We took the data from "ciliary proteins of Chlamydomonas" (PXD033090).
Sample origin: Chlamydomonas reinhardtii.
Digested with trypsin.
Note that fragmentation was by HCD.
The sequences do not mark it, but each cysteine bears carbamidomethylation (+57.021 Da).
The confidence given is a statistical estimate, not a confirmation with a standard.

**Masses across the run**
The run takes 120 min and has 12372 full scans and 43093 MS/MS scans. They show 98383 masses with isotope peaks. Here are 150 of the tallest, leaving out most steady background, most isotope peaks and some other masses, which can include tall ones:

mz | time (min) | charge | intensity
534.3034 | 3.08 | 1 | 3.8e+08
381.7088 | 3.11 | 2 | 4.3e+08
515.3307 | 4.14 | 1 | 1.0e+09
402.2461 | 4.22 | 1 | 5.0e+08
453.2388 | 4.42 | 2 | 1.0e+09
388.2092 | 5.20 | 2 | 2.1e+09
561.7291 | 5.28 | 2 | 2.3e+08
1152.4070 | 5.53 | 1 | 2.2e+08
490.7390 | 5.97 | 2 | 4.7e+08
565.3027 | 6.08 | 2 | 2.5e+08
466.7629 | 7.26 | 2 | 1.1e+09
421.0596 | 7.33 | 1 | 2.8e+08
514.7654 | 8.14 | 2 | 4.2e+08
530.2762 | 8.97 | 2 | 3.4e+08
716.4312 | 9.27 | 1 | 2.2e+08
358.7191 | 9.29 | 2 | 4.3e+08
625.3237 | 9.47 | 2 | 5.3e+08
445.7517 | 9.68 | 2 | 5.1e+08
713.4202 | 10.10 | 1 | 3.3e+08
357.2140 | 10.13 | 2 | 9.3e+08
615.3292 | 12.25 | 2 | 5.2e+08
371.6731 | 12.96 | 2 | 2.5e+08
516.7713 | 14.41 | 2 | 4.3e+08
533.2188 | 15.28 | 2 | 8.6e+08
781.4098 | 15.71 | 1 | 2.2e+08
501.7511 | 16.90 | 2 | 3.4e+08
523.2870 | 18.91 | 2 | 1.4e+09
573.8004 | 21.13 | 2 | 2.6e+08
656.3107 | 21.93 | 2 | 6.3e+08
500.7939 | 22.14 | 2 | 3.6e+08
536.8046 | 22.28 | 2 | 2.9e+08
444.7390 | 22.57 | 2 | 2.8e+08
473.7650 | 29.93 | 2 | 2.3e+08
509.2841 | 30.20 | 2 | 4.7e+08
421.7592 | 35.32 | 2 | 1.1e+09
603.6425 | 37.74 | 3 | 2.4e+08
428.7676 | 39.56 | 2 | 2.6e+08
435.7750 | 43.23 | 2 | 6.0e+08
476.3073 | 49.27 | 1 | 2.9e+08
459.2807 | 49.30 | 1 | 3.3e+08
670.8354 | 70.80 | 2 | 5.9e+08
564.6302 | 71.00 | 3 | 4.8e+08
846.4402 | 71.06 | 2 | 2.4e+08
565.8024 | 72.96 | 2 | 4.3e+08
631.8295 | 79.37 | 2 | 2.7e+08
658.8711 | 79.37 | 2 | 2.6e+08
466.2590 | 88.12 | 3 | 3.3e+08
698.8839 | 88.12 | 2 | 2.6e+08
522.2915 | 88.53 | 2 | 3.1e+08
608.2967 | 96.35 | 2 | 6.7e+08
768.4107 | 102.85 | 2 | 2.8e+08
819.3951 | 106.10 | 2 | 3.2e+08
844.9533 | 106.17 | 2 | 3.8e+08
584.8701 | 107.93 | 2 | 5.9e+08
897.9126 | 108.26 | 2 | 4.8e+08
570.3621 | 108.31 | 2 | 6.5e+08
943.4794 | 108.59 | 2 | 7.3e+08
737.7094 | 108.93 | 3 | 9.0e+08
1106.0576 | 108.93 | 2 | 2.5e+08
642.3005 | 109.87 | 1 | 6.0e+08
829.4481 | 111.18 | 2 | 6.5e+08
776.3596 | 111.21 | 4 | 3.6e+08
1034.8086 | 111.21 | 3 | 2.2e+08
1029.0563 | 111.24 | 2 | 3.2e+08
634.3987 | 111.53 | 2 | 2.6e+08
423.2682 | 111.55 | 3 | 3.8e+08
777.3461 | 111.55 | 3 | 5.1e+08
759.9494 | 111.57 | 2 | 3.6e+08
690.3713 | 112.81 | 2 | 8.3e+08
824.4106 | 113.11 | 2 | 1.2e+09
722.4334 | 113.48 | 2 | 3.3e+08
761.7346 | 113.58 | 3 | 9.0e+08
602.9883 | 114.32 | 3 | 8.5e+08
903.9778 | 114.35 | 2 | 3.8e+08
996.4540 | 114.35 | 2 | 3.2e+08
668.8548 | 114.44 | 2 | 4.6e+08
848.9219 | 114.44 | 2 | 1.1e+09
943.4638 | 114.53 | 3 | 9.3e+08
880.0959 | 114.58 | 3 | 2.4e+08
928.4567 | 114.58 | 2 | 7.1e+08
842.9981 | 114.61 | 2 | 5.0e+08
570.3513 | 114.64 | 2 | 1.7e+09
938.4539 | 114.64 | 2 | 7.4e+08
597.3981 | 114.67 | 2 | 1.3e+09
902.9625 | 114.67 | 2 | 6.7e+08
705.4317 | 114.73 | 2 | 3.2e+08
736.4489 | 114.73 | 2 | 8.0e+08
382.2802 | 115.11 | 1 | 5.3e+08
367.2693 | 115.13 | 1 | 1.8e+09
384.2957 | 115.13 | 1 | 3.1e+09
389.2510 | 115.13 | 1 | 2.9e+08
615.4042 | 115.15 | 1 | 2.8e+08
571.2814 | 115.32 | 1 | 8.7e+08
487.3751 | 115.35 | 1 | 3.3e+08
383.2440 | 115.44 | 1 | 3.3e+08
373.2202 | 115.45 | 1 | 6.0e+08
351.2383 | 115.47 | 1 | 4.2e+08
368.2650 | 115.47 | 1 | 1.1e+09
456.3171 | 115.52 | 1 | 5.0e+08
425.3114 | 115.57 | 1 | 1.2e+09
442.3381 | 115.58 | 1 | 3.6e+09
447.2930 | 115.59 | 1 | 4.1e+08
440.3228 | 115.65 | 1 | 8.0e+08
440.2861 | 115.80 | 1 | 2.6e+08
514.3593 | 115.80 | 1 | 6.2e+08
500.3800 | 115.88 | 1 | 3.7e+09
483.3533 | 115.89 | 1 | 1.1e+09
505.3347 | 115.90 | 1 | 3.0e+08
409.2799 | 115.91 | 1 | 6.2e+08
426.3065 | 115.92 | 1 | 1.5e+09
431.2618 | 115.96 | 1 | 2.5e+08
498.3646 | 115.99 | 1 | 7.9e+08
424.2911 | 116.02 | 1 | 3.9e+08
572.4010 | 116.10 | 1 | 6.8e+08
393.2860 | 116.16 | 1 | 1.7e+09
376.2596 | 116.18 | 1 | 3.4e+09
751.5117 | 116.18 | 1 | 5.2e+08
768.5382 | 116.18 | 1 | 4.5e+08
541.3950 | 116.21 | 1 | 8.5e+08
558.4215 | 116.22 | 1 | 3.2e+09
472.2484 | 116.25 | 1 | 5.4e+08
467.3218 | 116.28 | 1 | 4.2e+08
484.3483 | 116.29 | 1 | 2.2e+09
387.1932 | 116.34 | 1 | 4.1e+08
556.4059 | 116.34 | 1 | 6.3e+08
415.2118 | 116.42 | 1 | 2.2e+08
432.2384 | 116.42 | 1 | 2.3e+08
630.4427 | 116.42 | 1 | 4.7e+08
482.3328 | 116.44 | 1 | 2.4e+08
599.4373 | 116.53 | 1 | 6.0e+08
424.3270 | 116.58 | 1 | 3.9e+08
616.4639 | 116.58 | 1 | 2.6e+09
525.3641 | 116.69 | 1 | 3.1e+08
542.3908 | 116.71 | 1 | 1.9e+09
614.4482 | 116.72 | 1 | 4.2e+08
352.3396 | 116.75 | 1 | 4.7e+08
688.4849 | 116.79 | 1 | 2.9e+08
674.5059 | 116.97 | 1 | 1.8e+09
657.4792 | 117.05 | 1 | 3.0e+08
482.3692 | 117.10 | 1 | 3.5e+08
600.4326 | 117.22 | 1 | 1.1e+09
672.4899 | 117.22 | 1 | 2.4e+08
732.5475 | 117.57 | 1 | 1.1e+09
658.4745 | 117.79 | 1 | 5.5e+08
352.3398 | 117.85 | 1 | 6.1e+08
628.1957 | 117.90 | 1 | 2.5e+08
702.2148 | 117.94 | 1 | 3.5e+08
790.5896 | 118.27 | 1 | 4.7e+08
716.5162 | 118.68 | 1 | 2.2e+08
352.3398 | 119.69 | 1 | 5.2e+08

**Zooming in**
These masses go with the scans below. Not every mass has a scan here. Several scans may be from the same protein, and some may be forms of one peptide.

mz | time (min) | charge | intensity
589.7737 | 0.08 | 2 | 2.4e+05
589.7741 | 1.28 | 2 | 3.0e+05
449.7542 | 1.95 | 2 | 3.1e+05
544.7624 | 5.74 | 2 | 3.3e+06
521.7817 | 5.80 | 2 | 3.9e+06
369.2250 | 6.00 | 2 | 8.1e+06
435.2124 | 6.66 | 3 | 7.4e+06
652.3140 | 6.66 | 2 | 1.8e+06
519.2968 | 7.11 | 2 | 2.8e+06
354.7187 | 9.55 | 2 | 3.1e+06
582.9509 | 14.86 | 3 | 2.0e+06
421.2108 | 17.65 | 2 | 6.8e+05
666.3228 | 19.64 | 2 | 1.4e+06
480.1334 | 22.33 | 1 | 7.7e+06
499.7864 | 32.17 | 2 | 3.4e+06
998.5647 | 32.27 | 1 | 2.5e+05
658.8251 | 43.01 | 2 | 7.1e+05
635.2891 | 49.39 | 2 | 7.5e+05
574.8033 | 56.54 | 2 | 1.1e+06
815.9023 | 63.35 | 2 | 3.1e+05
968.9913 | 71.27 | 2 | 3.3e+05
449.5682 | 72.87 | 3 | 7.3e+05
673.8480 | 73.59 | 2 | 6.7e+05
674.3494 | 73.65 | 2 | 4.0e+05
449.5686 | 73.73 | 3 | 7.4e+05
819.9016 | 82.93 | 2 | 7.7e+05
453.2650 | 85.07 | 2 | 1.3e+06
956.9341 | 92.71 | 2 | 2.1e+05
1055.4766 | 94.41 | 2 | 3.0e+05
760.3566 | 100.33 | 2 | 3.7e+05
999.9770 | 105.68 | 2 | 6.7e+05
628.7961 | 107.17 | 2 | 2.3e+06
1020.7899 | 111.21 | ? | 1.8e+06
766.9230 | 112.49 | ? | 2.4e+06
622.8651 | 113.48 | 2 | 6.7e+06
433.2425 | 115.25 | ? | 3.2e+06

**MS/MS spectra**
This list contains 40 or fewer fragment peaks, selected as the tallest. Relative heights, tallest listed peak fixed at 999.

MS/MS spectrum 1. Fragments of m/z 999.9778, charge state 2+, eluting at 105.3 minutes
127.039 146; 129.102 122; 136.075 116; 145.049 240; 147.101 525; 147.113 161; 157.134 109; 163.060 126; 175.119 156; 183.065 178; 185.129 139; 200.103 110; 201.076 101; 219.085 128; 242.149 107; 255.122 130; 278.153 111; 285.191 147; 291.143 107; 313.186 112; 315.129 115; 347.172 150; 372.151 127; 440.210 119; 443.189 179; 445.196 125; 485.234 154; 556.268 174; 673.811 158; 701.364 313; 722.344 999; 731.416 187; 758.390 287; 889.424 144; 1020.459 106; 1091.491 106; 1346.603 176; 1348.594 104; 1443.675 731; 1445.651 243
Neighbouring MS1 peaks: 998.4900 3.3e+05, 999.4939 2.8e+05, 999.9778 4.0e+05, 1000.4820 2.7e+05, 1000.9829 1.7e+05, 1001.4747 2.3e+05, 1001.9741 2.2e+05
Peak assignments: 147.113 = y1 +K, 278.153 = y2 +M, 701.364 = y7, 758.390 = y8 +G, 889.424 = y9 +M, 1020.459 = y10 +M, 1091.491 = y11 +A, 1346.603 = y14 +PGT, 673.811 = y14 2+, 1443.675 = y15 +P, 722.344 = y15 2+, 185.129 = b2 +AL, 242.149 = b3 +G, 313.186 = b4 +A, 485.234 = b6 +DG, 556.268 = b7 +A, 129.102 = y1-H2O, 157.134 = a2, 285.191 = a4, 315.129 = internal-ADGA
Rank 1: ALGADGAPPGTAMMGPPGTAMK
ID confidence: 99%

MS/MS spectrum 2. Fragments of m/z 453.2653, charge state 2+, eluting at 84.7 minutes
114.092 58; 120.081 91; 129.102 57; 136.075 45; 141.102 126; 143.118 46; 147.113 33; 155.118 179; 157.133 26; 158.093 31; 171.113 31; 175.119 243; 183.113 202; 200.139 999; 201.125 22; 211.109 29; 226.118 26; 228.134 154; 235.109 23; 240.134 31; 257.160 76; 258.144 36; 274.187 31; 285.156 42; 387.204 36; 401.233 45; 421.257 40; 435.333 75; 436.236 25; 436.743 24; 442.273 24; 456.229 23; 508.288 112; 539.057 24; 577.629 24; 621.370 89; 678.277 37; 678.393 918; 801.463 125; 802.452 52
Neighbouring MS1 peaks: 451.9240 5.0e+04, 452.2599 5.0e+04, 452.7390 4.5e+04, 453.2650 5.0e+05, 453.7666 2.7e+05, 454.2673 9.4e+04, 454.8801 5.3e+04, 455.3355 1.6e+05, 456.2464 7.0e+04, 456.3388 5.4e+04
Peak assignments: 175.119 = y1 +R, 274.187 = y2 +V, 421.257 = y3 +F, 508.288 = y4 +S, 621.370 = y5 +L, 678.393 = y6 +G, 228.134 = b2 +NI, 285.156 = b3 +G, 158.093 = y1-NH3, 211.109 = b2-NH3, 200.139 = a2, 257.160 = a3, 143.118 = internal-IG-CO, 171.113 = internal-IG, 183.113 = internal-LS-H2O, 201.125 = internal-LS, 235.109 = internal-SF, 240.134 = internal-GLS-H2O, 258.144 = internal-GLS, 120.081 = Imm-F
Rank 1: NIGLSFVR
ID confidence: 99%

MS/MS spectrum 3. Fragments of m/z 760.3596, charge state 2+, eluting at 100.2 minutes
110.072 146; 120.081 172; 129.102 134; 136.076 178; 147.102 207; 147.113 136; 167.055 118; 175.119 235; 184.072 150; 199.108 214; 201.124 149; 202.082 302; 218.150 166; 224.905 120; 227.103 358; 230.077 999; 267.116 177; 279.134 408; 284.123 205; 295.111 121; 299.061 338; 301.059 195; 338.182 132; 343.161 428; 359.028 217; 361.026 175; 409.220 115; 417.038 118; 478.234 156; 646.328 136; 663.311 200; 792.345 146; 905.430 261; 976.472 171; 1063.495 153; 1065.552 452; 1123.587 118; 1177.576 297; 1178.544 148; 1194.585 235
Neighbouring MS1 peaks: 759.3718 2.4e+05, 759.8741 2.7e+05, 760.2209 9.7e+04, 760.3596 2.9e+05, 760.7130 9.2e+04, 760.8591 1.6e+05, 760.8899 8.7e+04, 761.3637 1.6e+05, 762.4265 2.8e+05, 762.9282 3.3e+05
Peak assignments: 147.113 = y1 +K, 218.150 = y2 +A, 478.234 = y4 +ME, 663.311 = y6 +NA, 792.345 = y7 +E, 905.430 = y8 +L, 976.472 = y9 +A, 1063.495 = y10 +S, 230.077 = b2 +ND, 343.161 = b3 +I, 129.102 = y1-H2O, 201.124 = y2-NH3, 202.082 = a2
Rank 1: NDINSALENAMEAK
ID confidence: 99%

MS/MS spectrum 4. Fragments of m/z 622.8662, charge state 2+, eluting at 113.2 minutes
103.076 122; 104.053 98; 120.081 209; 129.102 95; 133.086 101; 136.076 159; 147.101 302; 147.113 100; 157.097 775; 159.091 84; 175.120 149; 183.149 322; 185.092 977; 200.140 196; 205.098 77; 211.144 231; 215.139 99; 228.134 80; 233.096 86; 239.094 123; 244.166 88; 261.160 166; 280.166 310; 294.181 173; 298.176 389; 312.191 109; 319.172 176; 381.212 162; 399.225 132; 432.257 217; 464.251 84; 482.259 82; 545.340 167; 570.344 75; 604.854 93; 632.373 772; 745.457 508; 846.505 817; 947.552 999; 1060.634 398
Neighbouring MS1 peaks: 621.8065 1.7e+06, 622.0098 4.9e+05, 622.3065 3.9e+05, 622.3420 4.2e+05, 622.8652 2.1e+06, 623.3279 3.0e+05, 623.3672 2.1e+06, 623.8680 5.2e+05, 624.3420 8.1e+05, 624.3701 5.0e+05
Peak assignments: 175.120 = y1 +R, 319.172 = y3 +SG, 432.257 = y4 +L, 545.340 = y5 +L, 632.373 = y6 +S, 745.457 = y7 +L, 846.505 = y8 +T, 947.552 = y9 +T, 1060.634 = y10 +L, 185.092 = b2 +SP, 298.176 = b3 +L, 399.225 = b4 +T, 570.344 = y11-H2O 2+, 280.166 = b3-H2O, 381.212 = b4-H2O, 482.259 = b5-H2O, 157.097 = a2, 183.149 = internal-PL-CO, 211.144 = internal-PL, 215.139 = internal-LT, 294.181 = internal-PLT-H2O, 312.191 = internal-PLT
Rank 1: SPLTTLSLLSGR
ID confidence: 99%

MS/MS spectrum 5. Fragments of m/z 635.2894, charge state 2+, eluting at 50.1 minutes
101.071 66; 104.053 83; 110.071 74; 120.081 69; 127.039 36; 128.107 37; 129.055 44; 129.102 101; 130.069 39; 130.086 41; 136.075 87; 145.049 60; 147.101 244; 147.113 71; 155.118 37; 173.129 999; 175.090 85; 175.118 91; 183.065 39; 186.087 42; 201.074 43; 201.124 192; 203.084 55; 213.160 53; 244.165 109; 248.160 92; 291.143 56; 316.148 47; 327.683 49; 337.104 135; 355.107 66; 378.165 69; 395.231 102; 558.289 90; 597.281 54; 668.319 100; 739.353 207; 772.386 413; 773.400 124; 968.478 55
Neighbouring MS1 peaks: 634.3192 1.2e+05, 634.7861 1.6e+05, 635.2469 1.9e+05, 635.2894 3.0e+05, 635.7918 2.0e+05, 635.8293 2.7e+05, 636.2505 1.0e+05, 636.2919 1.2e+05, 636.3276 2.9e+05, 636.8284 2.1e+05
Peak assignments: 175.118 = y1 +R, 597.281 = y5, 668.319 = y6 +A, 739.353 = y7 +A, 203.084 = b2 +MA, 175.090 = a2, 104.053 = Imm-M, 136.075 = Imm-Y
Rank 1: MADNVAAGYMAR
ID confidence: 85%

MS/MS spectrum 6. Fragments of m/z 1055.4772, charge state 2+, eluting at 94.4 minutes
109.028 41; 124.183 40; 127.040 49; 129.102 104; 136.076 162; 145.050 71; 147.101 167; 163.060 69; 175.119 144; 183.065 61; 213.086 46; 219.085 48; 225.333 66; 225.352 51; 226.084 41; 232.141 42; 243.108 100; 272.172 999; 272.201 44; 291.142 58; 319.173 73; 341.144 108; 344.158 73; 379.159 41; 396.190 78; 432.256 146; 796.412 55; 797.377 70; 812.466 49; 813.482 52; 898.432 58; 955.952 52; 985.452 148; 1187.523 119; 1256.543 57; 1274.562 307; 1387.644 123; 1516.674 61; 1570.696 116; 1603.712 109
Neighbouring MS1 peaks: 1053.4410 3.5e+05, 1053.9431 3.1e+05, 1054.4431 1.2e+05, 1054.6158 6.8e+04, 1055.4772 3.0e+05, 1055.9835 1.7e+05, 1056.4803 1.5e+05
Peak assignments: 175.119 = y1 +R, 232.141 = y2 +G, 319.173 = y3 +S, 432.256 = y4 +L, 797.377 = y7 +SYD, 898.432 = y8 +T, 985.452 = y9 +S, 1187.523 = y11 +MA, 1274.562 = y12 +S, 1387.644 = y13 +L, 1516.674 = y14 +E, 1603.712 = y15 +S, 379.159 = b3 +YTN, 1256.543 = y12-H2O, 344.158 = internal-TNQ, 136.076 = Imm-Y
Rank 1: YTNQSELSMASTSYDLSGR
ID confidence: 99%

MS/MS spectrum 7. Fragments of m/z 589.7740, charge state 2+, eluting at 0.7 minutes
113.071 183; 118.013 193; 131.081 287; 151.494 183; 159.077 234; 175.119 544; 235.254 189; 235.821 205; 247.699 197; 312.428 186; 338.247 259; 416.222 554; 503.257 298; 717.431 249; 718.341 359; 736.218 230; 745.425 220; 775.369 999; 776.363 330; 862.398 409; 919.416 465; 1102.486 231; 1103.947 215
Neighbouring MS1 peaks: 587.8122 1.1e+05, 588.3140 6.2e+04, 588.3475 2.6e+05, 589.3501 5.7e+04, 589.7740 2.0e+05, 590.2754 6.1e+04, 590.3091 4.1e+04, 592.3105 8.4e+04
Peak assignments: 175.119 = y1 +R, 416.222 = y4 +PGS, 503.257 = y5 +S, 718.341 = y8 +GSA, 775.369 = y9 +G, 862.398 = y10 +S, 919.416 = y11 +G, 159.077 = b2 +GT, 131.081 = a2
Rank 1: GTTGSGGSASPGSR
ID confidence: 99%

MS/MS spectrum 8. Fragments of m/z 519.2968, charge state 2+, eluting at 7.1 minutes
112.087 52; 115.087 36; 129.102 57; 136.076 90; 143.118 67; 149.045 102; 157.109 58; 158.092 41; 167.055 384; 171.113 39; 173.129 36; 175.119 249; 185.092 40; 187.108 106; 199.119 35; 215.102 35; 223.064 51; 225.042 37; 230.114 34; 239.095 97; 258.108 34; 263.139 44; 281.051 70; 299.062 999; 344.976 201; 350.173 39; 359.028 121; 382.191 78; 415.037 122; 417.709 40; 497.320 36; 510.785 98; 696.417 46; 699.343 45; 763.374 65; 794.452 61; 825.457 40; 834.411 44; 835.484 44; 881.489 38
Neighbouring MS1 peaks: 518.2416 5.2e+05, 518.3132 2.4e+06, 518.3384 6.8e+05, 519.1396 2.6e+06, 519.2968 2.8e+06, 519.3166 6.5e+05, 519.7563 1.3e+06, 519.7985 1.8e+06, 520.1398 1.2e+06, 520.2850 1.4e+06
Peak assignments: 175.119 = y1 +R, 794.452 = y7, 881.489 = y8 +S, 157.109 = y1-H2O, 158.092 = y1-NH3, 510.785 = prec-NH3 2+, 112.087 = Imm-R-NH3
Rank 1: RSPQPSPLR
ID confidence: 90%

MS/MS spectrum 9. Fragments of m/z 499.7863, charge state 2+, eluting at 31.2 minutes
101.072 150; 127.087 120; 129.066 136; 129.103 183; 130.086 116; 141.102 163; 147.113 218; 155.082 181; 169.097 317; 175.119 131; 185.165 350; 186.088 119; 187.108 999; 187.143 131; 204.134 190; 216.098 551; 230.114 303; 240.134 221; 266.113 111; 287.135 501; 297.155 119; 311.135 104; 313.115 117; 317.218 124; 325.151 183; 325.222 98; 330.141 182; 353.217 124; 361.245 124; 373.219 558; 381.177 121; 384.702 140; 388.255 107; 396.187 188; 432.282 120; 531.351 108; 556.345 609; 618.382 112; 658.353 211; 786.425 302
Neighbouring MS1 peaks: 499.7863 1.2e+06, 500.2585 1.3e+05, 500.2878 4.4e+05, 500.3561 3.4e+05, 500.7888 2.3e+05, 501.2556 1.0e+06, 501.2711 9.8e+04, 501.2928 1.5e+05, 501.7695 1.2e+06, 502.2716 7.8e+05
Peak assignments: 147.113 = y1 +K, 204.134 = y2 +G, 317.218 = y3 +L, 388.255 = y4 +A, 556.345 = y6 +PA, 216.098 = b2 +TN, 330.141 = b3 +N, 129.103 = y1-H2O, 130.086 = y1-NH3, 187.108 = y2-NH3, 313.115 = b3-NH3, 240.134 = internal-PAA, 353.217 = internal-LPAA
Rank 1: TNNLPAALGK
ID confidence: 99%

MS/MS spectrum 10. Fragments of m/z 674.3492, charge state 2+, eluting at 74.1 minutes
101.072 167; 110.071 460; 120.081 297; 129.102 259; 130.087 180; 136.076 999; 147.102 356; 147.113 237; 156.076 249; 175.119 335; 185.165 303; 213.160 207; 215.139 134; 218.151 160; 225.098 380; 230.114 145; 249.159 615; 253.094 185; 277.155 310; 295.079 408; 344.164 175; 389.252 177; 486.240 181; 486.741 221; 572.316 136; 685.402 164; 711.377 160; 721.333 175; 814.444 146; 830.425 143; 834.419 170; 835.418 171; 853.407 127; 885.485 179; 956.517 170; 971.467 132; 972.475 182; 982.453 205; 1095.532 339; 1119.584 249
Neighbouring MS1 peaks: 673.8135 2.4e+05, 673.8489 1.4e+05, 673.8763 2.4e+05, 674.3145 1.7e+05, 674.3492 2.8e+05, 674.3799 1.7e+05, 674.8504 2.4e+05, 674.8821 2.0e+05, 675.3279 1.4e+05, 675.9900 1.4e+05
Peak assignments: 175.119 = y1 +R, 721.333 = y6, 834.419 = y7 +L, 971.467 = y8 +H, 486.240 = y8 2+, 277.155 = b2 +YL, 249.159 = a2, 110.071 = Imm-H, 136.076 = Imm-Y, 486.741 = y8 2+ isotope, 835.418 = y7 isotope, 972.475 = y8 isotope
Rank 1: YLVHLCSELGR at M+1
ID confidence: 99%

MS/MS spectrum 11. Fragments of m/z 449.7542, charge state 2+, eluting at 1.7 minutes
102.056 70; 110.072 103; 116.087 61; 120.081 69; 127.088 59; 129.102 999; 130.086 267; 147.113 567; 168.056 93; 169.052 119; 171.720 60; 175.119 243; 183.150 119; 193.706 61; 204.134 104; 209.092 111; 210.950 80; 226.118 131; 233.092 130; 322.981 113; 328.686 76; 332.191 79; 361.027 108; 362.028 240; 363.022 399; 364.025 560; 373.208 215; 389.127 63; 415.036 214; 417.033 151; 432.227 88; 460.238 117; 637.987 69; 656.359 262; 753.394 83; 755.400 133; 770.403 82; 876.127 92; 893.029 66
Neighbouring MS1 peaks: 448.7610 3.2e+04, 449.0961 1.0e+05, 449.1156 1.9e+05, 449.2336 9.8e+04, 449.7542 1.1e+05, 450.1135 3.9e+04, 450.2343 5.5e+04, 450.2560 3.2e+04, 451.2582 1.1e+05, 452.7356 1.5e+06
Peak assignments: 147.113 = y1 +K, 373.208 = y3 +PE, 460.238 = y4 +S, 656.359 = y6 +PV, 328.686 = y6 2+, 770.403 = y7 +N, 129.102 = y1-H2O, 130.086 = y1-NH3, 226.118 = b2-NH3, 102.056 = Imm-E
Rank 1: KNPVSPEK
ID confidence: 99%

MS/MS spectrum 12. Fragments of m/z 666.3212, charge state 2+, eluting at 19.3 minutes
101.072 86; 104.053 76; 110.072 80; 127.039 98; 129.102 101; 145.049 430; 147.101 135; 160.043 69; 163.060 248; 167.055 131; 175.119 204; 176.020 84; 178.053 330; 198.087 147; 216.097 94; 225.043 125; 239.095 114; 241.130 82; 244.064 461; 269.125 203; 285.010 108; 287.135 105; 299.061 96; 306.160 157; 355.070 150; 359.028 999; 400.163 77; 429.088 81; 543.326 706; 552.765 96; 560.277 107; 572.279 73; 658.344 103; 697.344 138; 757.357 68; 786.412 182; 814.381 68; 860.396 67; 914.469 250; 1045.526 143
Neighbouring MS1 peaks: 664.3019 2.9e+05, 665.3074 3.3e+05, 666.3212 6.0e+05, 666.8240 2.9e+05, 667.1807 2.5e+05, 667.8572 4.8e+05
Peak assignments: 175.119 = y1 +R, 543.326 = y5, 786.412 = y7 +QD, 914.469 = y8 +Q, 216.097 = b3 +GGT, 287.135 = b4 +A, 198.087 = b3-H2O, 269.125 = b4-H2O, 400.163 = b5-H2O, 101.072 = Imm-Q, 104.053 = Imm-M
Rank 1: GGTAMQQDPSLAR
ID confidence: 99%

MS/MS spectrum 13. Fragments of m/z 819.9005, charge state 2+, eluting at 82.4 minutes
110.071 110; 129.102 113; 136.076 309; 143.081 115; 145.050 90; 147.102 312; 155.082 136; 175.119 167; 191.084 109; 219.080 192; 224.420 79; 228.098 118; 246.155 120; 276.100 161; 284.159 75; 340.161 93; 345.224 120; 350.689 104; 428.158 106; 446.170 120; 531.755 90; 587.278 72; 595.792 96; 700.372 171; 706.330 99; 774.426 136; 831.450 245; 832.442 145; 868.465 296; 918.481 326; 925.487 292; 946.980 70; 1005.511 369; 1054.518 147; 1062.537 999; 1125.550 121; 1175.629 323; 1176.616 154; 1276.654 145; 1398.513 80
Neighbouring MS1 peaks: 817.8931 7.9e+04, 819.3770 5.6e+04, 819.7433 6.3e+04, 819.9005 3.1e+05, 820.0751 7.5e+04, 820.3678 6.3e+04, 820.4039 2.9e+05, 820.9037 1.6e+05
Peak assignments: 175.119 = y1 +R, 246.155 = y2 +A, 345.224 = y3 +V, 774.426 = y8, 831.450 = y9 +G, 918.481 = y10 +S, 1005.511 = y11 +S, 1062.537 = y12 +G, 1175.629 = y13 +L, 1276.654 = y14 +T, 219.080 = b2 +SM, 276.100 = b3 +G, 700.372 = y7-NH3, 446.170 = b5-H2O, 191.084 = a2
Rank 1: SMGSTLGSSGGGAMLVAR
ID confidence: 99%

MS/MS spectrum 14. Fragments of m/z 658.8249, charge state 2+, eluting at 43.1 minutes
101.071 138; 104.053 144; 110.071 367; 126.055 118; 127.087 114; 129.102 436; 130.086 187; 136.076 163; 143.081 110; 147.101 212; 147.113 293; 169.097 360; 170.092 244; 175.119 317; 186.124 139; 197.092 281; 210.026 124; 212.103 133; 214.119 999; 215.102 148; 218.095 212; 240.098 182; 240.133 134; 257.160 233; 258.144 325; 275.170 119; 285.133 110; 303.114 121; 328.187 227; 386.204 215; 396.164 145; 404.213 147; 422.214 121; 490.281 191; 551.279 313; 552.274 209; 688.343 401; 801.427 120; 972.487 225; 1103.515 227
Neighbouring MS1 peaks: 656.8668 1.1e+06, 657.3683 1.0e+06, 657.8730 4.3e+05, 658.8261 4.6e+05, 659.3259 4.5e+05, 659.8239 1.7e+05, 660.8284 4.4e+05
Peak assignments: 147.113 = y1 +K, 275.170 = y2 +Q, 404.213 = y3 +E, 551.279 = y4 +F, 688.343 = y5 +H, 801.427 = y6 +I, 972.487 = y8 +GN, 1103.515 = y9 +M, 552.274 = y9 2+, 214.119 = b2 +VN, 129.102 = y1-H2O, 130.086 = y1-NH3, 257.160 = y2-H2O, 258.144 = y2-NH3, 386.204 = y3-H2O, 197.092 = b2-NH3, 186.124 = a2, 285.133 = internal-HF, 303.114 = internal-NMG, 422.214 = internal-GNIH, 101.071 = Imm-Q, 104.053 = Imm-M, 110.071 = Imm-H
Rank 1: VNMGNIHFEQK
ID confidence: 99%

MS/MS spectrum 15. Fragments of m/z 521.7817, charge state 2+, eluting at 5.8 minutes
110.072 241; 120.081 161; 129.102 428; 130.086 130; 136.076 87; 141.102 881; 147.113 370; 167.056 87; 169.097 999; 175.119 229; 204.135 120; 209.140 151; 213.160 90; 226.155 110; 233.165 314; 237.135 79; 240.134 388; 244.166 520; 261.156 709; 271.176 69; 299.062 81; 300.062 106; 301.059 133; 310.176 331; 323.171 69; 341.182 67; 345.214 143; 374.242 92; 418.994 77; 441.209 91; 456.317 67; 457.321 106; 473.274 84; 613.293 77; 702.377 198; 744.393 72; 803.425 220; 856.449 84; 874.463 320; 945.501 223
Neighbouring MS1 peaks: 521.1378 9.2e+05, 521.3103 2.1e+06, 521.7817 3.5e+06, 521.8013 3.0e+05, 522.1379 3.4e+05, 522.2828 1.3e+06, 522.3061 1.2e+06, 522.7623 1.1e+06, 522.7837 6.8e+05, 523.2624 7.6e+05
Peak assignments: 147.113 = y1 +K, 244.166 = y2 +P, 345.214 = y3 +T, 473.274 = y5 +GA, 702.377 = y8 +GTA, 803.425 = y9 +T, 874.463 = y10 +A, 945.501 = y11 +A, 169.097 = b2 +PA, 240.134 = b3 +A, 341.182 = b4 +T, 129.102 = y1-H2O, 130.086 = y1-NH3, 226.155 = y2-H2O, 856.449 = y10-H2O, 323.171 = b4-H2O, 141.102 = a2
Rank 1: PAATGTAGATPK
ID confidence: 99%

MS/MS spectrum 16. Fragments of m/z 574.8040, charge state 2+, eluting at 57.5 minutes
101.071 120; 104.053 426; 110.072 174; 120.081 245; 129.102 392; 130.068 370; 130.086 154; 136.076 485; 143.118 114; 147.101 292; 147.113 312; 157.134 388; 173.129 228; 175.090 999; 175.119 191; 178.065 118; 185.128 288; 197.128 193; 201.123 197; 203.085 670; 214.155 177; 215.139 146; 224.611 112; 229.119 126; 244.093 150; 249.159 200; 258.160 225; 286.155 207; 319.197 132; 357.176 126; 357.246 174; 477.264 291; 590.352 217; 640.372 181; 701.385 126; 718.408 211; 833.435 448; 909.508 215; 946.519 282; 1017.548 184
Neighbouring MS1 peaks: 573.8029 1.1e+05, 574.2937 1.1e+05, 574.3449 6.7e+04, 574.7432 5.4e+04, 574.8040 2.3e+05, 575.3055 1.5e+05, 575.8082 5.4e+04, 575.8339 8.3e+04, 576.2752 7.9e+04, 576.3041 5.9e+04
Peak assignments: 147.113 = y1 +K, 319.197 = y3 +TA, 477.264 = y5 +SA, 590.352 = y6 +I, 718.408 = y7 +Q, 833.435 = y8 +D, 946.519 = y9 +L, 1017.548 = y10 +A, 203.085 = b2 +MA, 129.102 = y1-H2O, 130.086 = y1-NH3, 201.123 = y2-NH3, 701.385 = y7-NH3, 175.090 = a2, 157.134 = internal-AL-CO, 185.128 = internal-AL, 229.119 = internal-LD, 244.093 = internal-DQ, 357.176 = internal-LDQ, 101.071 = Imm-Q, 104.053 = Imm-M
Rank 1: MALDQISATAK
ID confidence: 99%

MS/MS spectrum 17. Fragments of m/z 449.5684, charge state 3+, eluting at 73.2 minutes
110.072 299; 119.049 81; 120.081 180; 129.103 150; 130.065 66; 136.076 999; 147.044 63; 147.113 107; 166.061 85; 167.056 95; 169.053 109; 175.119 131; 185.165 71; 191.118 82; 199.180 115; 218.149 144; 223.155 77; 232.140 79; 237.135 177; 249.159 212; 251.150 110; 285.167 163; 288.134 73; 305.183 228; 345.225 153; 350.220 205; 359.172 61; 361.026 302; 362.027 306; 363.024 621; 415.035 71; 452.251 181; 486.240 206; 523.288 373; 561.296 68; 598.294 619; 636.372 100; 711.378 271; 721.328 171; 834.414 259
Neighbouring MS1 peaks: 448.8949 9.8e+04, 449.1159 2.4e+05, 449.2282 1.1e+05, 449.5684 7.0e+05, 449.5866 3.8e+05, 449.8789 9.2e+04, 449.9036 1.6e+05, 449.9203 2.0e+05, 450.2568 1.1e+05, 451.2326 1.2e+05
Peak assignments: 175.119 = y1 +R, 232.140 = y2 +G, 345.225 = y3 +L, 561.296 = y5 +SE, 721.328 = y6 +C, 834.414 = y7 +L, 486.240 = y8 2+ +H, 249.159 = a2, 350.220 = internal-LVH, 110.072 = Imm-H, 136.076 = Imm-Y
Rank 1: YLVHLCSELGR
ID confidence: 99%
Probable co-eluting peptide: RQPTDLIAFSAK (3+), giving 147.113 = y1, 218.149 = y2, 285.167 = b2, 305.183 = y3, 452.251 = y4, 523.288 = y5, 598.294 = b5, 636.372 = y6, 711.378 = b6

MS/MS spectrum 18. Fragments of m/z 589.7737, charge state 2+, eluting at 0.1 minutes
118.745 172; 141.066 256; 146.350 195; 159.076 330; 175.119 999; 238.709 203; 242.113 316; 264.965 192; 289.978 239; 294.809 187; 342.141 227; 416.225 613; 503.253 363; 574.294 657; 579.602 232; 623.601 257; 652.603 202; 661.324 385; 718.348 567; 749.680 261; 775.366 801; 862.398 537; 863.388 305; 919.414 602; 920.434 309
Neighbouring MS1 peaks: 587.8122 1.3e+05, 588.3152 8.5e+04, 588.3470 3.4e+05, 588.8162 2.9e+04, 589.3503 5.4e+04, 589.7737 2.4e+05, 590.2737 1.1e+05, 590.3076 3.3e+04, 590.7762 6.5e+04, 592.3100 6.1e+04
Same precursor as scan 7. The peaks in common include scan 7's b2, y1, y4, y5, y8, y9, y10 and y11.
Peak assignments: 175.119 = y1 +R, 416.225 = y4 +PGS, 503.253 = y5 +S, 574.294 = y6 +A, 661.324 = y7 +S, 718.348 = y8 +G, 775.366 = y9 +G, 862.398 = y10 +S, 919.414 = y11 +G, 159.076 = b2 +GT, 141.066 = b2-H2O, 242.113 = b3-H2O
Rank 1: GTTGSGGSASPGSR
ID confidence: 99%

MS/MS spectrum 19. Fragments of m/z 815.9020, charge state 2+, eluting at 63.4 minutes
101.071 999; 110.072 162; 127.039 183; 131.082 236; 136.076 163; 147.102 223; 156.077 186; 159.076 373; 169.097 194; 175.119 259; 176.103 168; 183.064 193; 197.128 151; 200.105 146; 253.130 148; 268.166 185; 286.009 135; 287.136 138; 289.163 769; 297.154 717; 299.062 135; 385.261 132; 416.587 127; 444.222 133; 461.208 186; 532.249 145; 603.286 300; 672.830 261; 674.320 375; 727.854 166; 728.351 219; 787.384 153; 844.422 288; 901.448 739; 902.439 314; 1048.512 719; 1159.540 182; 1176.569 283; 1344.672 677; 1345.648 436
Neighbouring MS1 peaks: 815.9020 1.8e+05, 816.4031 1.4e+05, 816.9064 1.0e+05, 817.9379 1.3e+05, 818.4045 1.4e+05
Peak assignments: 175.119 = y1 +R, 289.163 = y3 +GG, 461.208 = y5 +GD, 532.249 = y6 +A, 603.286 = y7 +A, 674.320 = y8 +A, 844.422 = y10 +GL, 901.448 = y11 +G, 1048.512 = y12 +F, 1176.569 = y13 +Q, 1344.672 = y15 +PA, 672.830 = y15 2+, 159.076 = b2 +SA, 287.136 = b3 +Q, 787.384 = b8, 1159.540 = y13-NH3, 727.854 = y16-H2O 2+, 728.351 = y16-NH3 2+, 131.082 = a2, 169.097 = internal-PA, 200.105 = internal-AQ, 297.154 = internal-AQP, 444.222 = internal-PAQF, 101.071 = Imm-Q
Rank 1: SAQPAQFGGLAAAGDGGR
ID confidence: 99%

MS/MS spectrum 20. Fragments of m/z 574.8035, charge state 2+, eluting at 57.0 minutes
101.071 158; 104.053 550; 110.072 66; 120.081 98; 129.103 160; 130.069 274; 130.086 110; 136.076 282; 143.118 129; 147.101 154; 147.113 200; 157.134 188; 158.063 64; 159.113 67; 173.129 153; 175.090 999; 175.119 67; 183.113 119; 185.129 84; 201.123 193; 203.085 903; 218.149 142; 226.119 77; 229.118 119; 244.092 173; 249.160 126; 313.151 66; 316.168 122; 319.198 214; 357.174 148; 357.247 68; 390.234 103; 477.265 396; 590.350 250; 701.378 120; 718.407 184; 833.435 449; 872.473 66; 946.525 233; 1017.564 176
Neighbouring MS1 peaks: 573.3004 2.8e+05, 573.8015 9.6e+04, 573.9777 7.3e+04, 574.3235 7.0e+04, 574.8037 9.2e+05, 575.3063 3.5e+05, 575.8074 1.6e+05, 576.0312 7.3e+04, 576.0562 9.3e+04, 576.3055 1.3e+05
Same precursor as scan 16. Recurring here: that scan's y1, y3, y5, y6, y7, y8, y9 and y10.
Peak assignments: 147.113 = y1 +K, 218.149 = y2 +A, 319.198 = y3 +T, 390.234 = y4 +A, 477.265 = y5 +S, 590.350 = y6 +I, 718.407 = y7 +Q, 833.435 = y8 +D, 946.525 = y9 +L, 1017.564 = y10 +A, 203.085 = b2 +MA, 316.168 = b3 +L, 129.103 = y1-H2O, 130.086 = y1-NH3, 201.123 = y2-NH3, 701.378 = y7-NH3, 175.090 = a2, 157.134 = internal-AL-CO, 185.129 = internal-AL, 229.118 = internal-LD, 244.092 = internal-DQ, 357.174 = internal-LDQ, 101.071 = Imm-Q, 104.053 = Imm-M
Rank 1: MALDQISATAK
ID confidence: 99%

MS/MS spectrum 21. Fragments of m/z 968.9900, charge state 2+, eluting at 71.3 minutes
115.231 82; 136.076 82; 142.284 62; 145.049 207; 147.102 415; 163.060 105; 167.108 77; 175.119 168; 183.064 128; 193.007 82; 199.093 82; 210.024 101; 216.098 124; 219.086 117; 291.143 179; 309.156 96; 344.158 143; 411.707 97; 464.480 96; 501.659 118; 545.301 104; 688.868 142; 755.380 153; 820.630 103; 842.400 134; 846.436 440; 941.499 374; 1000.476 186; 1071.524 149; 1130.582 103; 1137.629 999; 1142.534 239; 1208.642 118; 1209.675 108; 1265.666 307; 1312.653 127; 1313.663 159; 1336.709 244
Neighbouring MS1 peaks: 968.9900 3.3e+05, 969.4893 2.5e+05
Peak assignments: 175.119 = y1 +R, 545.301 = y4 +EQL, 941.499 = y8, 1137.629 = y10 +PV, 1208.642 = y11 +A, 1265.666 = y12 +G, 1336.709 = y13 +A, 216.098 = b3 +AGS, 344.158 = b4 +Q
Rank 1: AGSQQEAGAPVPVAEEQLR
ID confidence: 99%

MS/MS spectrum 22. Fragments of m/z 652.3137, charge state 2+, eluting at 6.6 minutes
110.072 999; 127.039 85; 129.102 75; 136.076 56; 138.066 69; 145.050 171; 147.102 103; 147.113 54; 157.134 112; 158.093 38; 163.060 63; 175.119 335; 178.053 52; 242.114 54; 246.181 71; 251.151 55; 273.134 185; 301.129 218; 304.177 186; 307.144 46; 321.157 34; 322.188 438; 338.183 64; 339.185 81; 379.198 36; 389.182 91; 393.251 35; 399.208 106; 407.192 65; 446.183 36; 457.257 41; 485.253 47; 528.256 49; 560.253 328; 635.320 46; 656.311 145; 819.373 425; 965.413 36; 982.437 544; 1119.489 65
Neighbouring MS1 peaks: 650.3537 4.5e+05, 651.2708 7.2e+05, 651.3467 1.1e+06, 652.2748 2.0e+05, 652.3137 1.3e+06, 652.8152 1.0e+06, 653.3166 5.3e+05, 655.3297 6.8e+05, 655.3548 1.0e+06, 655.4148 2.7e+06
Peak assignments: 175.119 = y1 +R, 399.208 = y3 +SH, 528.256 = y4 +E, 656.311 = y5 +Q, 819.373 = y6 +Y, 982.437 = y7 +Y, 1119.489 = y8 +H, 560.253 = y8 2+, 322.188 = b3 +ALH, 485.253 = b4 +Y, 158.093 = y1-NH3, 965.413 = y7-NH3, 304.177 = b3-H2O, 157.134 = a2, 457.257 = a4, 251.151 = internal-LH, 273.134 = internal-HY-CO, 301.129 = internal-HY, 110.072 = Imm-H, 136.076 = Imm-Y
Rank 1: ALHYYQESHR
ID confidence: 99%

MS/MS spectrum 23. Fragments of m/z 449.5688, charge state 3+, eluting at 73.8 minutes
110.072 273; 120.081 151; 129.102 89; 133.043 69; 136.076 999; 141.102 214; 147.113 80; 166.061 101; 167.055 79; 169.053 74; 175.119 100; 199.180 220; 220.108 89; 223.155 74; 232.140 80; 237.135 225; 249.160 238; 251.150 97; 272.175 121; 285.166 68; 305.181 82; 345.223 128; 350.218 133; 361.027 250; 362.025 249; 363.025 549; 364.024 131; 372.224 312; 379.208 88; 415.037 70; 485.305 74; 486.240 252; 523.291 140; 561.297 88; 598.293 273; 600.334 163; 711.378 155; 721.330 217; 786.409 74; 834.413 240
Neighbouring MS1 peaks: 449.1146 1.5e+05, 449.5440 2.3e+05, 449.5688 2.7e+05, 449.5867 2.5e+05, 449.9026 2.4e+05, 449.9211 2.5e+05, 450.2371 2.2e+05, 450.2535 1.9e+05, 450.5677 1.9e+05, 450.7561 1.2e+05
Same precursor as scan 17. Recurring here: that scan's y1, y2, y3, y5, y6, y7 and y8 2+.
Peak assignments: 175.119 = y1 +R, 232.140 = y2 +G, 345.223 = y3 +L, 561.297 = y5 +SE, 721.330 = y6 +C, 834.413 = y7 +L, 486.240 = y8 2+ +H, 249.160 = a2, 350.218 = internal-LVH, 110.072 = Imm-H, 133.043 = Imm-C(cam), 136.076 = Imm-Y
Rank 1: YLVHLCSELGR
ID confidence: 99%
Probable co-eluting peptide: LWDLPAGK (2+), giving 147.113 = y1, 372.224 = y4, 485.305 = y5, 600.334 = y6, 786.409 = y7

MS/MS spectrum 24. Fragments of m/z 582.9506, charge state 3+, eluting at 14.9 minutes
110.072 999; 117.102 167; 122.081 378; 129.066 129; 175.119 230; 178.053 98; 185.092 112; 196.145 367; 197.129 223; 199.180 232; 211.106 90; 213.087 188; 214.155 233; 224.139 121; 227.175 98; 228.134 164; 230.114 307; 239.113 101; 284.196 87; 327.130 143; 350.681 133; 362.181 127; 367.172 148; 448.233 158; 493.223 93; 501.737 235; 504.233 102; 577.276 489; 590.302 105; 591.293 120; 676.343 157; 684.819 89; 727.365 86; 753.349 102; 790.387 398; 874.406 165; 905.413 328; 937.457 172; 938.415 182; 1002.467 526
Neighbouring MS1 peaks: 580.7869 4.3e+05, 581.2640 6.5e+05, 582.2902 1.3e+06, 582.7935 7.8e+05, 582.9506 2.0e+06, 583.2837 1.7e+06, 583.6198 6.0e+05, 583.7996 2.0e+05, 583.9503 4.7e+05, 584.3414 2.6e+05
Peak assignments: 175.119 = y1 +R, 448.233 = y3 +CL, 577.276 = y4 +E, 676.343 = y5 +V, 790.387 = y6 +N, 905.413 = y7 +D, 1002.467 = y8 +P, 501.737 = y8 2+, 684.819 = y11 2+ +TQH, 753.349 = y12 2+ +H, 493.223 = y8-NH3 2+, 224.139 = b2-H2O, 362.181 = b3-NH3, 590.302 = b5-H2O, 591.293 = b5-NH3, 727.365 = b6-H2O, 214.155 = a2, 185.092 = internal-PD-CO, 213.087 = internal-PD, 230.114 = internal-TQ, 239.113 = internal-HT, 327.130 = internal-PDN, 367.172 = internal-HTQ, 504.233 = internal-HTQH, 110.072 = Imm-H
Rank 1: QIHTQHPDNVECLR
ID confidence: 99%

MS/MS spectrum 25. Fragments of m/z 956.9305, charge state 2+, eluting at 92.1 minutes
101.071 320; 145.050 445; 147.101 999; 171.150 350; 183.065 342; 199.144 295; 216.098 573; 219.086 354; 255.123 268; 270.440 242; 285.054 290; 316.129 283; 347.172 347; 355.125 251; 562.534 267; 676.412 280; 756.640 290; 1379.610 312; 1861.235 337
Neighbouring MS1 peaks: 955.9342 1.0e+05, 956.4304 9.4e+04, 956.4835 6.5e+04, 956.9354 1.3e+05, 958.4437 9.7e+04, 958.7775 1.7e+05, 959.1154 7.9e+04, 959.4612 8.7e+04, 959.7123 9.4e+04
Peak assignments: no ion series assigned
Rank 1: no peptide assigned

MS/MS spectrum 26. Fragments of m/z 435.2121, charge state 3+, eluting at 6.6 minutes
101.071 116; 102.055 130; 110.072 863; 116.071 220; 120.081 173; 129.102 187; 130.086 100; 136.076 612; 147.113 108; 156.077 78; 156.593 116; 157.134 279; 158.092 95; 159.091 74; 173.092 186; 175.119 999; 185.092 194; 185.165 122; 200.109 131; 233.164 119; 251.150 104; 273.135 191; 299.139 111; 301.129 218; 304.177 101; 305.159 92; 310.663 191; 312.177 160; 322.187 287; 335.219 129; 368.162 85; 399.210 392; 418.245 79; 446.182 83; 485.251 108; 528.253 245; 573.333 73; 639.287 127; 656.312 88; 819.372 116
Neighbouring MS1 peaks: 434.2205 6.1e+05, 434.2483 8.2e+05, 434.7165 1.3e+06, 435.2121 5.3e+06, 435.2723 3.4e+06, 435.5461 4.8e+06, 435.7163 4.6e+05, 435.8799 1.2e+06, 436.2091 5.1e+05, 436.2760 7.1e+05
Same neutral mass as scan 22, in a different charge state and at about the same time. Shared peaks include that scan's b3, b4, y1, y3, y4, y5 and y6.
Peak assignments: 175.119 = y1 +R, 312.177 = y2 +H, 156.593 = y2 2+, 399.210 = y3 +S, 200.109 = y3 2+, 528.253 = y4 +E, 656.312 = y5 +Q, 819.372 = y6 +Y, 322.187 = b3 +ALH, 485.251 = b4 +Y, 158.092 = y1-NH3, 639.287 = y5-NH3, 304.177 = b3-H2O, 157.134 = a2, 251.150 = internal-LH, 273.135 = internal-HY-CO, 301.129 = internal-HY, 101.071 = Imm-Q, 102.055 = Imm-E, 110.072 = Imm-H, 136.076 = Imm-Y
Rank 1: ALHYYQESHR
ID confidence: 99%

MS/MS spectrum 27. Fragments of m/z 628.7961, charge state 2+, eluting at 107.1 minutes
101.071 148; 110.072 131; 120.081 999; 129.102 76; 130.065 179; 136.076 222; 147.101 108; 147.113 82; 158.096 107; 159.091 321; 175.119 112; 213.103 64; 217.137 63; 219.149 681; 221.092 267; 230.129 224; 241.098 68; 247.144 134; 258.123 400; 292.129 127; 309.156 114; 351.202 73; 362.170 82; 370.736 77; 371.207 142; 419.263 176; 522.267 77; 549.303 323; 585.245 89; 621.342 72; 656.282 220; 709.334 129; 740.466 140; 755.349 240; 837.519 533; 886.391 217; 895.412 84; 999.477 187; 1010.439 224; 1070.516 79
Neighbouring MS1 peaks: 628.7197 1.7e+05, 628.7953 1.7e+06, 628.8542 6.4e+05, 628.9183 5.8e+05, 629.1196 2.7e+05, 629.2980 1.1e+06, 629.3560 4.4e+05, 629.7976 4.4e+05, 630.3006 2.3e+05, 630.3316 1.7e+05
Peak assignments: 175.119 = y1 +R, 585.245 = y4 +SCY, 656.282 = y5 +A, 755.349 = y6 +V, 886.391 = y7 +M, 999.477 = y8 +L, 1070.516 = y9 +A, 258.123 = b2 +WA, 371.207 = b3 +L, 230.129 = a2, 136.076 = Imm-Y, 159.091 = Imm-W
Rank 1: WALMVASCYR
ID confidence: 90%

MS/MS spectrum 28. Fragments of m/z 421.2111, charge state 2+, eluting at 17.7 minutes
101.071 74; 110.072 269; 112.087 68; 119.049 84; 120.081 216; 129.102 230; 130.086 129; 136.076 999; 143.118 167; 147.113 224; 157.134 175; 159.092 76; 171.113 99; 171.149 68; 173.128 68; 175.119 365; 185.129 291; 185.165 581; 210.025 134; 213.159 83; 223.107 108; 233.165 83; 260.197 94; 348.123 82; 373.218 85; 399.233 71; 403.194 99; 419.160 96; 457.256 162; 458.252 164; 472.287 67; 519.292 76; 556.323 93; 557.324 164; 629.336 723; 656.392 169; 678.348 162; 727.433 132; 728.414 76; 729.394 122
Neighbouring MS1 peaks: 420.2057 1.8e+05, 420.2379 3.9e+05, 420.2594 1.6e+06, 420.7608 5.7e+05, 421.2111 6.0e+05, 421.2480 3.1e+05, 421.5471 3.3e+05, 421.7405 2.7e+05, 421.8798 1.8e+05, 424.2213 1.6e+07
Peak assignments: 147.113 = y1 +K, 260.197 = y2 +L, 678.348 = y6, 129.102 = y1-H2O, 130.086 = y1-NH3, 223.107 = a2, 348.123 = internal-SEM, 419.160 = internal-SEMA, 136.076 = Imm-Y
Rank 1: YSEMALK
ID confidence: 95%

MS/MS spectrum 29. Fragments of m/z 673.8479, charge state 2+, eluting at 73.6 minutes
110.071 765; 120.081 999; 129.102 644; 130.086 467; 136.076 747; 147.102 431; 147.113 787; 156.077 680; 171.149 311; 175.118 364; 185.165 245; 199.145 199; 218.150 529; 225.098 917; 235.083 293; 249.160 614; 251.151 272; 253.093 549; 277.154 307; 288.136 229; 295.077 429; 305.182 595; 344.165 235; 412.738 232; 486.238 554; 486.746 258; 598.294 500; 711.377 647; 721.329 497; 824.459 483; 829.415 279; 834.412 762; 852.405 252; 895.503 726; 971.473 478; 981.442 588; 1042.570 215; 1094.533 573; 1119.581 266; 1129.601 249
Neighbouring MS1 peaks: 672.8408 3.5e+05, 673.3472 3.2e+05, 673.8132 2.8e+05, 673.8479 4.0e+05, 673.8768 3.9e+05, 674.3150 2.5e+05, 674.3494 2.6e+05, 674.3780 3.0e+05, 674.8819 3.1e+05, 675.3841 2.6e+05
Same neutral mass as scan 17, at another charge and at about the same time. Recurring here: scan 17's y1, y6, y7 and y8 2+.
Peak assignments: 175.118 = y1 +R, 721.329 = y6, 834.412 = y7 +L, 971.473 = y8 +H, 486.238 = y8 2+, 277.154 = b2 +YL, 249.160 = a2, 110.071 = Imm-H, 136.076 = Imm-Y
Rank 1: YLVHLCSELGR
ID confidence: 99%
Probable co-eluting peptide: RQPTDLIAFSAK (2+), giving 147.113 = y1, 218.150 = y2, 305.182 = y3, 598.294 = b5, 711.377 = b6, 824.459 = b7, 895.503 = b8, 1042.570 = b9, 1129.601 = b10

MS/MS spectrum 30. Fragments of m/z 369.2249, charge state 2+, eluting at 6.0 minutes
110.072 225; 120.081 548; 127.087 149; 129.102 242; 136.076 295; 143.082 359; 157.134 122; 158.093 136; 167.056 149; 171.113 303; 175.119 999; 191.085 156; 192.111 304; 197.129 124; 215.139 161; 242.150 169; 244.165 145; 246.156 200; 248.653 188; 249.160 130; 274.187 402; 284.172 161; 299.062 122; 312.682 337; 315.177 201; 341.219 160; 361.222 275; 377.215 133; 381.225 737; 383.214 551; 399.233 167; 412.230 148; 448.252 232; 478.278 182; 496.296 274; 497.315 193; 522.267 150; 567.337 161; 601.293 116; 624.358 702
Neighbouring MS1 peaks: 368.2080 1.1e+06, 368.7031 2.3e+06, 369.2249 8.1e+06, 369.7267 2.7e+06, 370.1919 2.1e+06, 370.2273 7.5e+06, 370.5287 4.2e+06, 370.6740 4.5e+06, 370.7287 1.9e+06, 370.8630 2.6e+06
Peak assignments: 175.119 = y1 +R, 246.156 = y2 +A, 383.214 = y3 +H, 496.296 = y4 +I, 248.653 = y4 2+, 567.337 = y5 +A, 284.172 = y5 2+, 624.358 = y6 +G, 312.682 = y6 2+, 171.113 = b2 +LG, 242.150 = b3 +A, 158.093 = y1-NH3, 110.072 = Imm-H
Rank 1: LGAIHAR
ID confidence: 99%

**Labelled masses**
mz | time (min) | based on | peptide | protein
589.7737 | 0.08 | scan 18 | GTTGSGGSASPGSR | Uncharacterized protein (A0A2K3CWV5)
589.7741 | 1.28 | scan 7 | GTTGSGGSASPGSR | Uncharacterized protein (A0A2K3CWV5)
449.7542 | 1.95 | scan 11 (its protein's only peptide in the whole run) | KNPVSPEK | Glycine--tRNA ligase (A0A2K3DRT1) (rests on one peptide)
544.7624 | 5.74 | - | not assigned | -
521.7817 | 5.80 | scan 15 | PAATGTAGATPK | EF-1-gamma C-terminal domain-containing protein (A0A2K3CW94)
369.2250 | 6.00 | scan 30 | LGAIHAR | Uncharacterized protein (A8JCJ2)
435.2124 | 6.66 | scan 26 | ALHYYQESHR | Uncharacterized protein (A8JCJ2)
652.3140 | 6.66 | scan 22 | ALHYYQESHR | Uncharacterized protein (A8JCJ2)
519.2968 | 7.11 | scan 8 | RSPQPSPLR | Uncharacterized protein (A0A2K3CWV5)
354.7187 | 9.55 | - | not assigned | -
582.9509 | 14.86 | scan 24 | QIHTQHPDNVECLR | Uncharacterized protein (A8JCJ2)
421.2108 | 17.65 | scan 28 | YSEMALK | Uncharacterized protein (A8JCJ2)
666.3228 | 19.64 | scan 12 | GGTAMQQDPSLAR | Uncharacterized protein (A8JCJ2)
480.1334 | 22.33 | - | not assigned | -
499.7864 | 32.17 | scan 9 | TNNLPAALGK | Uncharacterized protein (A8JCJ2)
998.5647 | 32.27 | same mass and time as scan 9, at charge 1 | TNNLPAALGK | Uncharacterized protein (A8JCJ2)
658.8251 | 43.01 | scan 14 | VNMGNIHFEQK | Uncharacterized protein (A8JCJ2)
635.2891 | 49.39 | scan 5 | MADNVAAGYMAR | EF-1-gamma C-terminal domain-containing protein (A0A2K3CW94)
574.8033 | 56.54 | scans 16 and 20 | MALDQISATAK | Uncharacterized protein (A8JCJ2)
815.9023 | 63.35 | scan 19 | SAQPAQFGGLAAAGDGGR | Uncharacterized protein (A0A2K3CWV5)
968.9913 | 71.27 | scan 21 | AGSQQEAGAPVPVAEEQLR | EF-1-gamma C-terminal domain-containing protein (A0A2K3CW94)
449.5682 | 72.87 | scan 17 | YLVHLCSELGR | Uncharacterized protein (A8JCJ2)
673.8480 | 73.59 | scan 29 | YLVHLCSELGR | Uncharacterized protein (A8JCJ2)
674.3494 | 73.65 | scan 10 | YLVHLCSELGR at M+1 | Uncharacterized protein (A8JCJ2)
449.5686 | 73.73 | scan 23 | YLVHLCSELGR | Uncharacterized protein (A8JCJ2)
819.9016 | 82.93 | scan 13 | SMGSTLGSSGGGAMLVAR | Uncharacterized protein (A8JCJ2)
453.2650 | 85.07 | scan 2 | NIGLSFVR | Uncharacterized protein (A8JCJ2)
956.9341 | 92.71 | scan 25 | not assigned | -
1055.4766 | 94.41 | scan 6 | YTNQSELSMASTSYDLSGR | EF-1-gamma C-terminal domain-containing protein (A0A2K3CW94)
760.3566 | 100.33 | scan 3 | NDINSALENAMEAK | Uncharacterized protein (A8JCJ2)
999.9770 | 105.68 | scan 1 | ALGADGAPPGTAMMGPPGTAMK | Uncharacterized protein (A8JCJ2)
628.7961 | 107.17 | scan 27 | WALMVASCYR | Uncharacterized protein (A8JCJ2)
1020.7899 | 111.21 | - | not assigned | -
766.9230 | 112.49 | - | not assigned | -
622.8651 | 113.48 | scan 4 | SPLTTLSLLSGR | EF-1-gamma C-terminal domain-containing protein (A0A2K3CW94)
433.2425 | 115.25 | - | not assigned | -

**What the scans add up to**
- Scans 1, 2, 3, 9, 10, 12, 13, 14, 16, 17, 20, 22, 23, 24, 26, 27, 28, 29 and 30: 14 peptides of Uncharacterized protein (CHLRE_07g335750v5, A8JCJ2). These scans cover residues 32-53, 63-75, 99-116, 147-160, 225-235, 246-256, 265-272, 461-467, 581-587, 594-603, 645-654, 656-665 and 668-692 of its 782 residues.
- Scans 4, 5, 6, 15 and 21: 5 peptides of EF-1-gamma C-terminal domain-containing protein (CHLRE_16g690991v5, A0A2K3CW94). These scans cover residues 18-36, 42-53, 156-174, 237-248 and 345-356 of its 359 residues.
- Scans 7, 8, 18 and 19: 3 peptides of Uncharacterized protein (CHLRE_15g641451v5, A0A2K3CWV5). These scans cover residues 199-207, 565-578 and 796-813 of its 937 residues.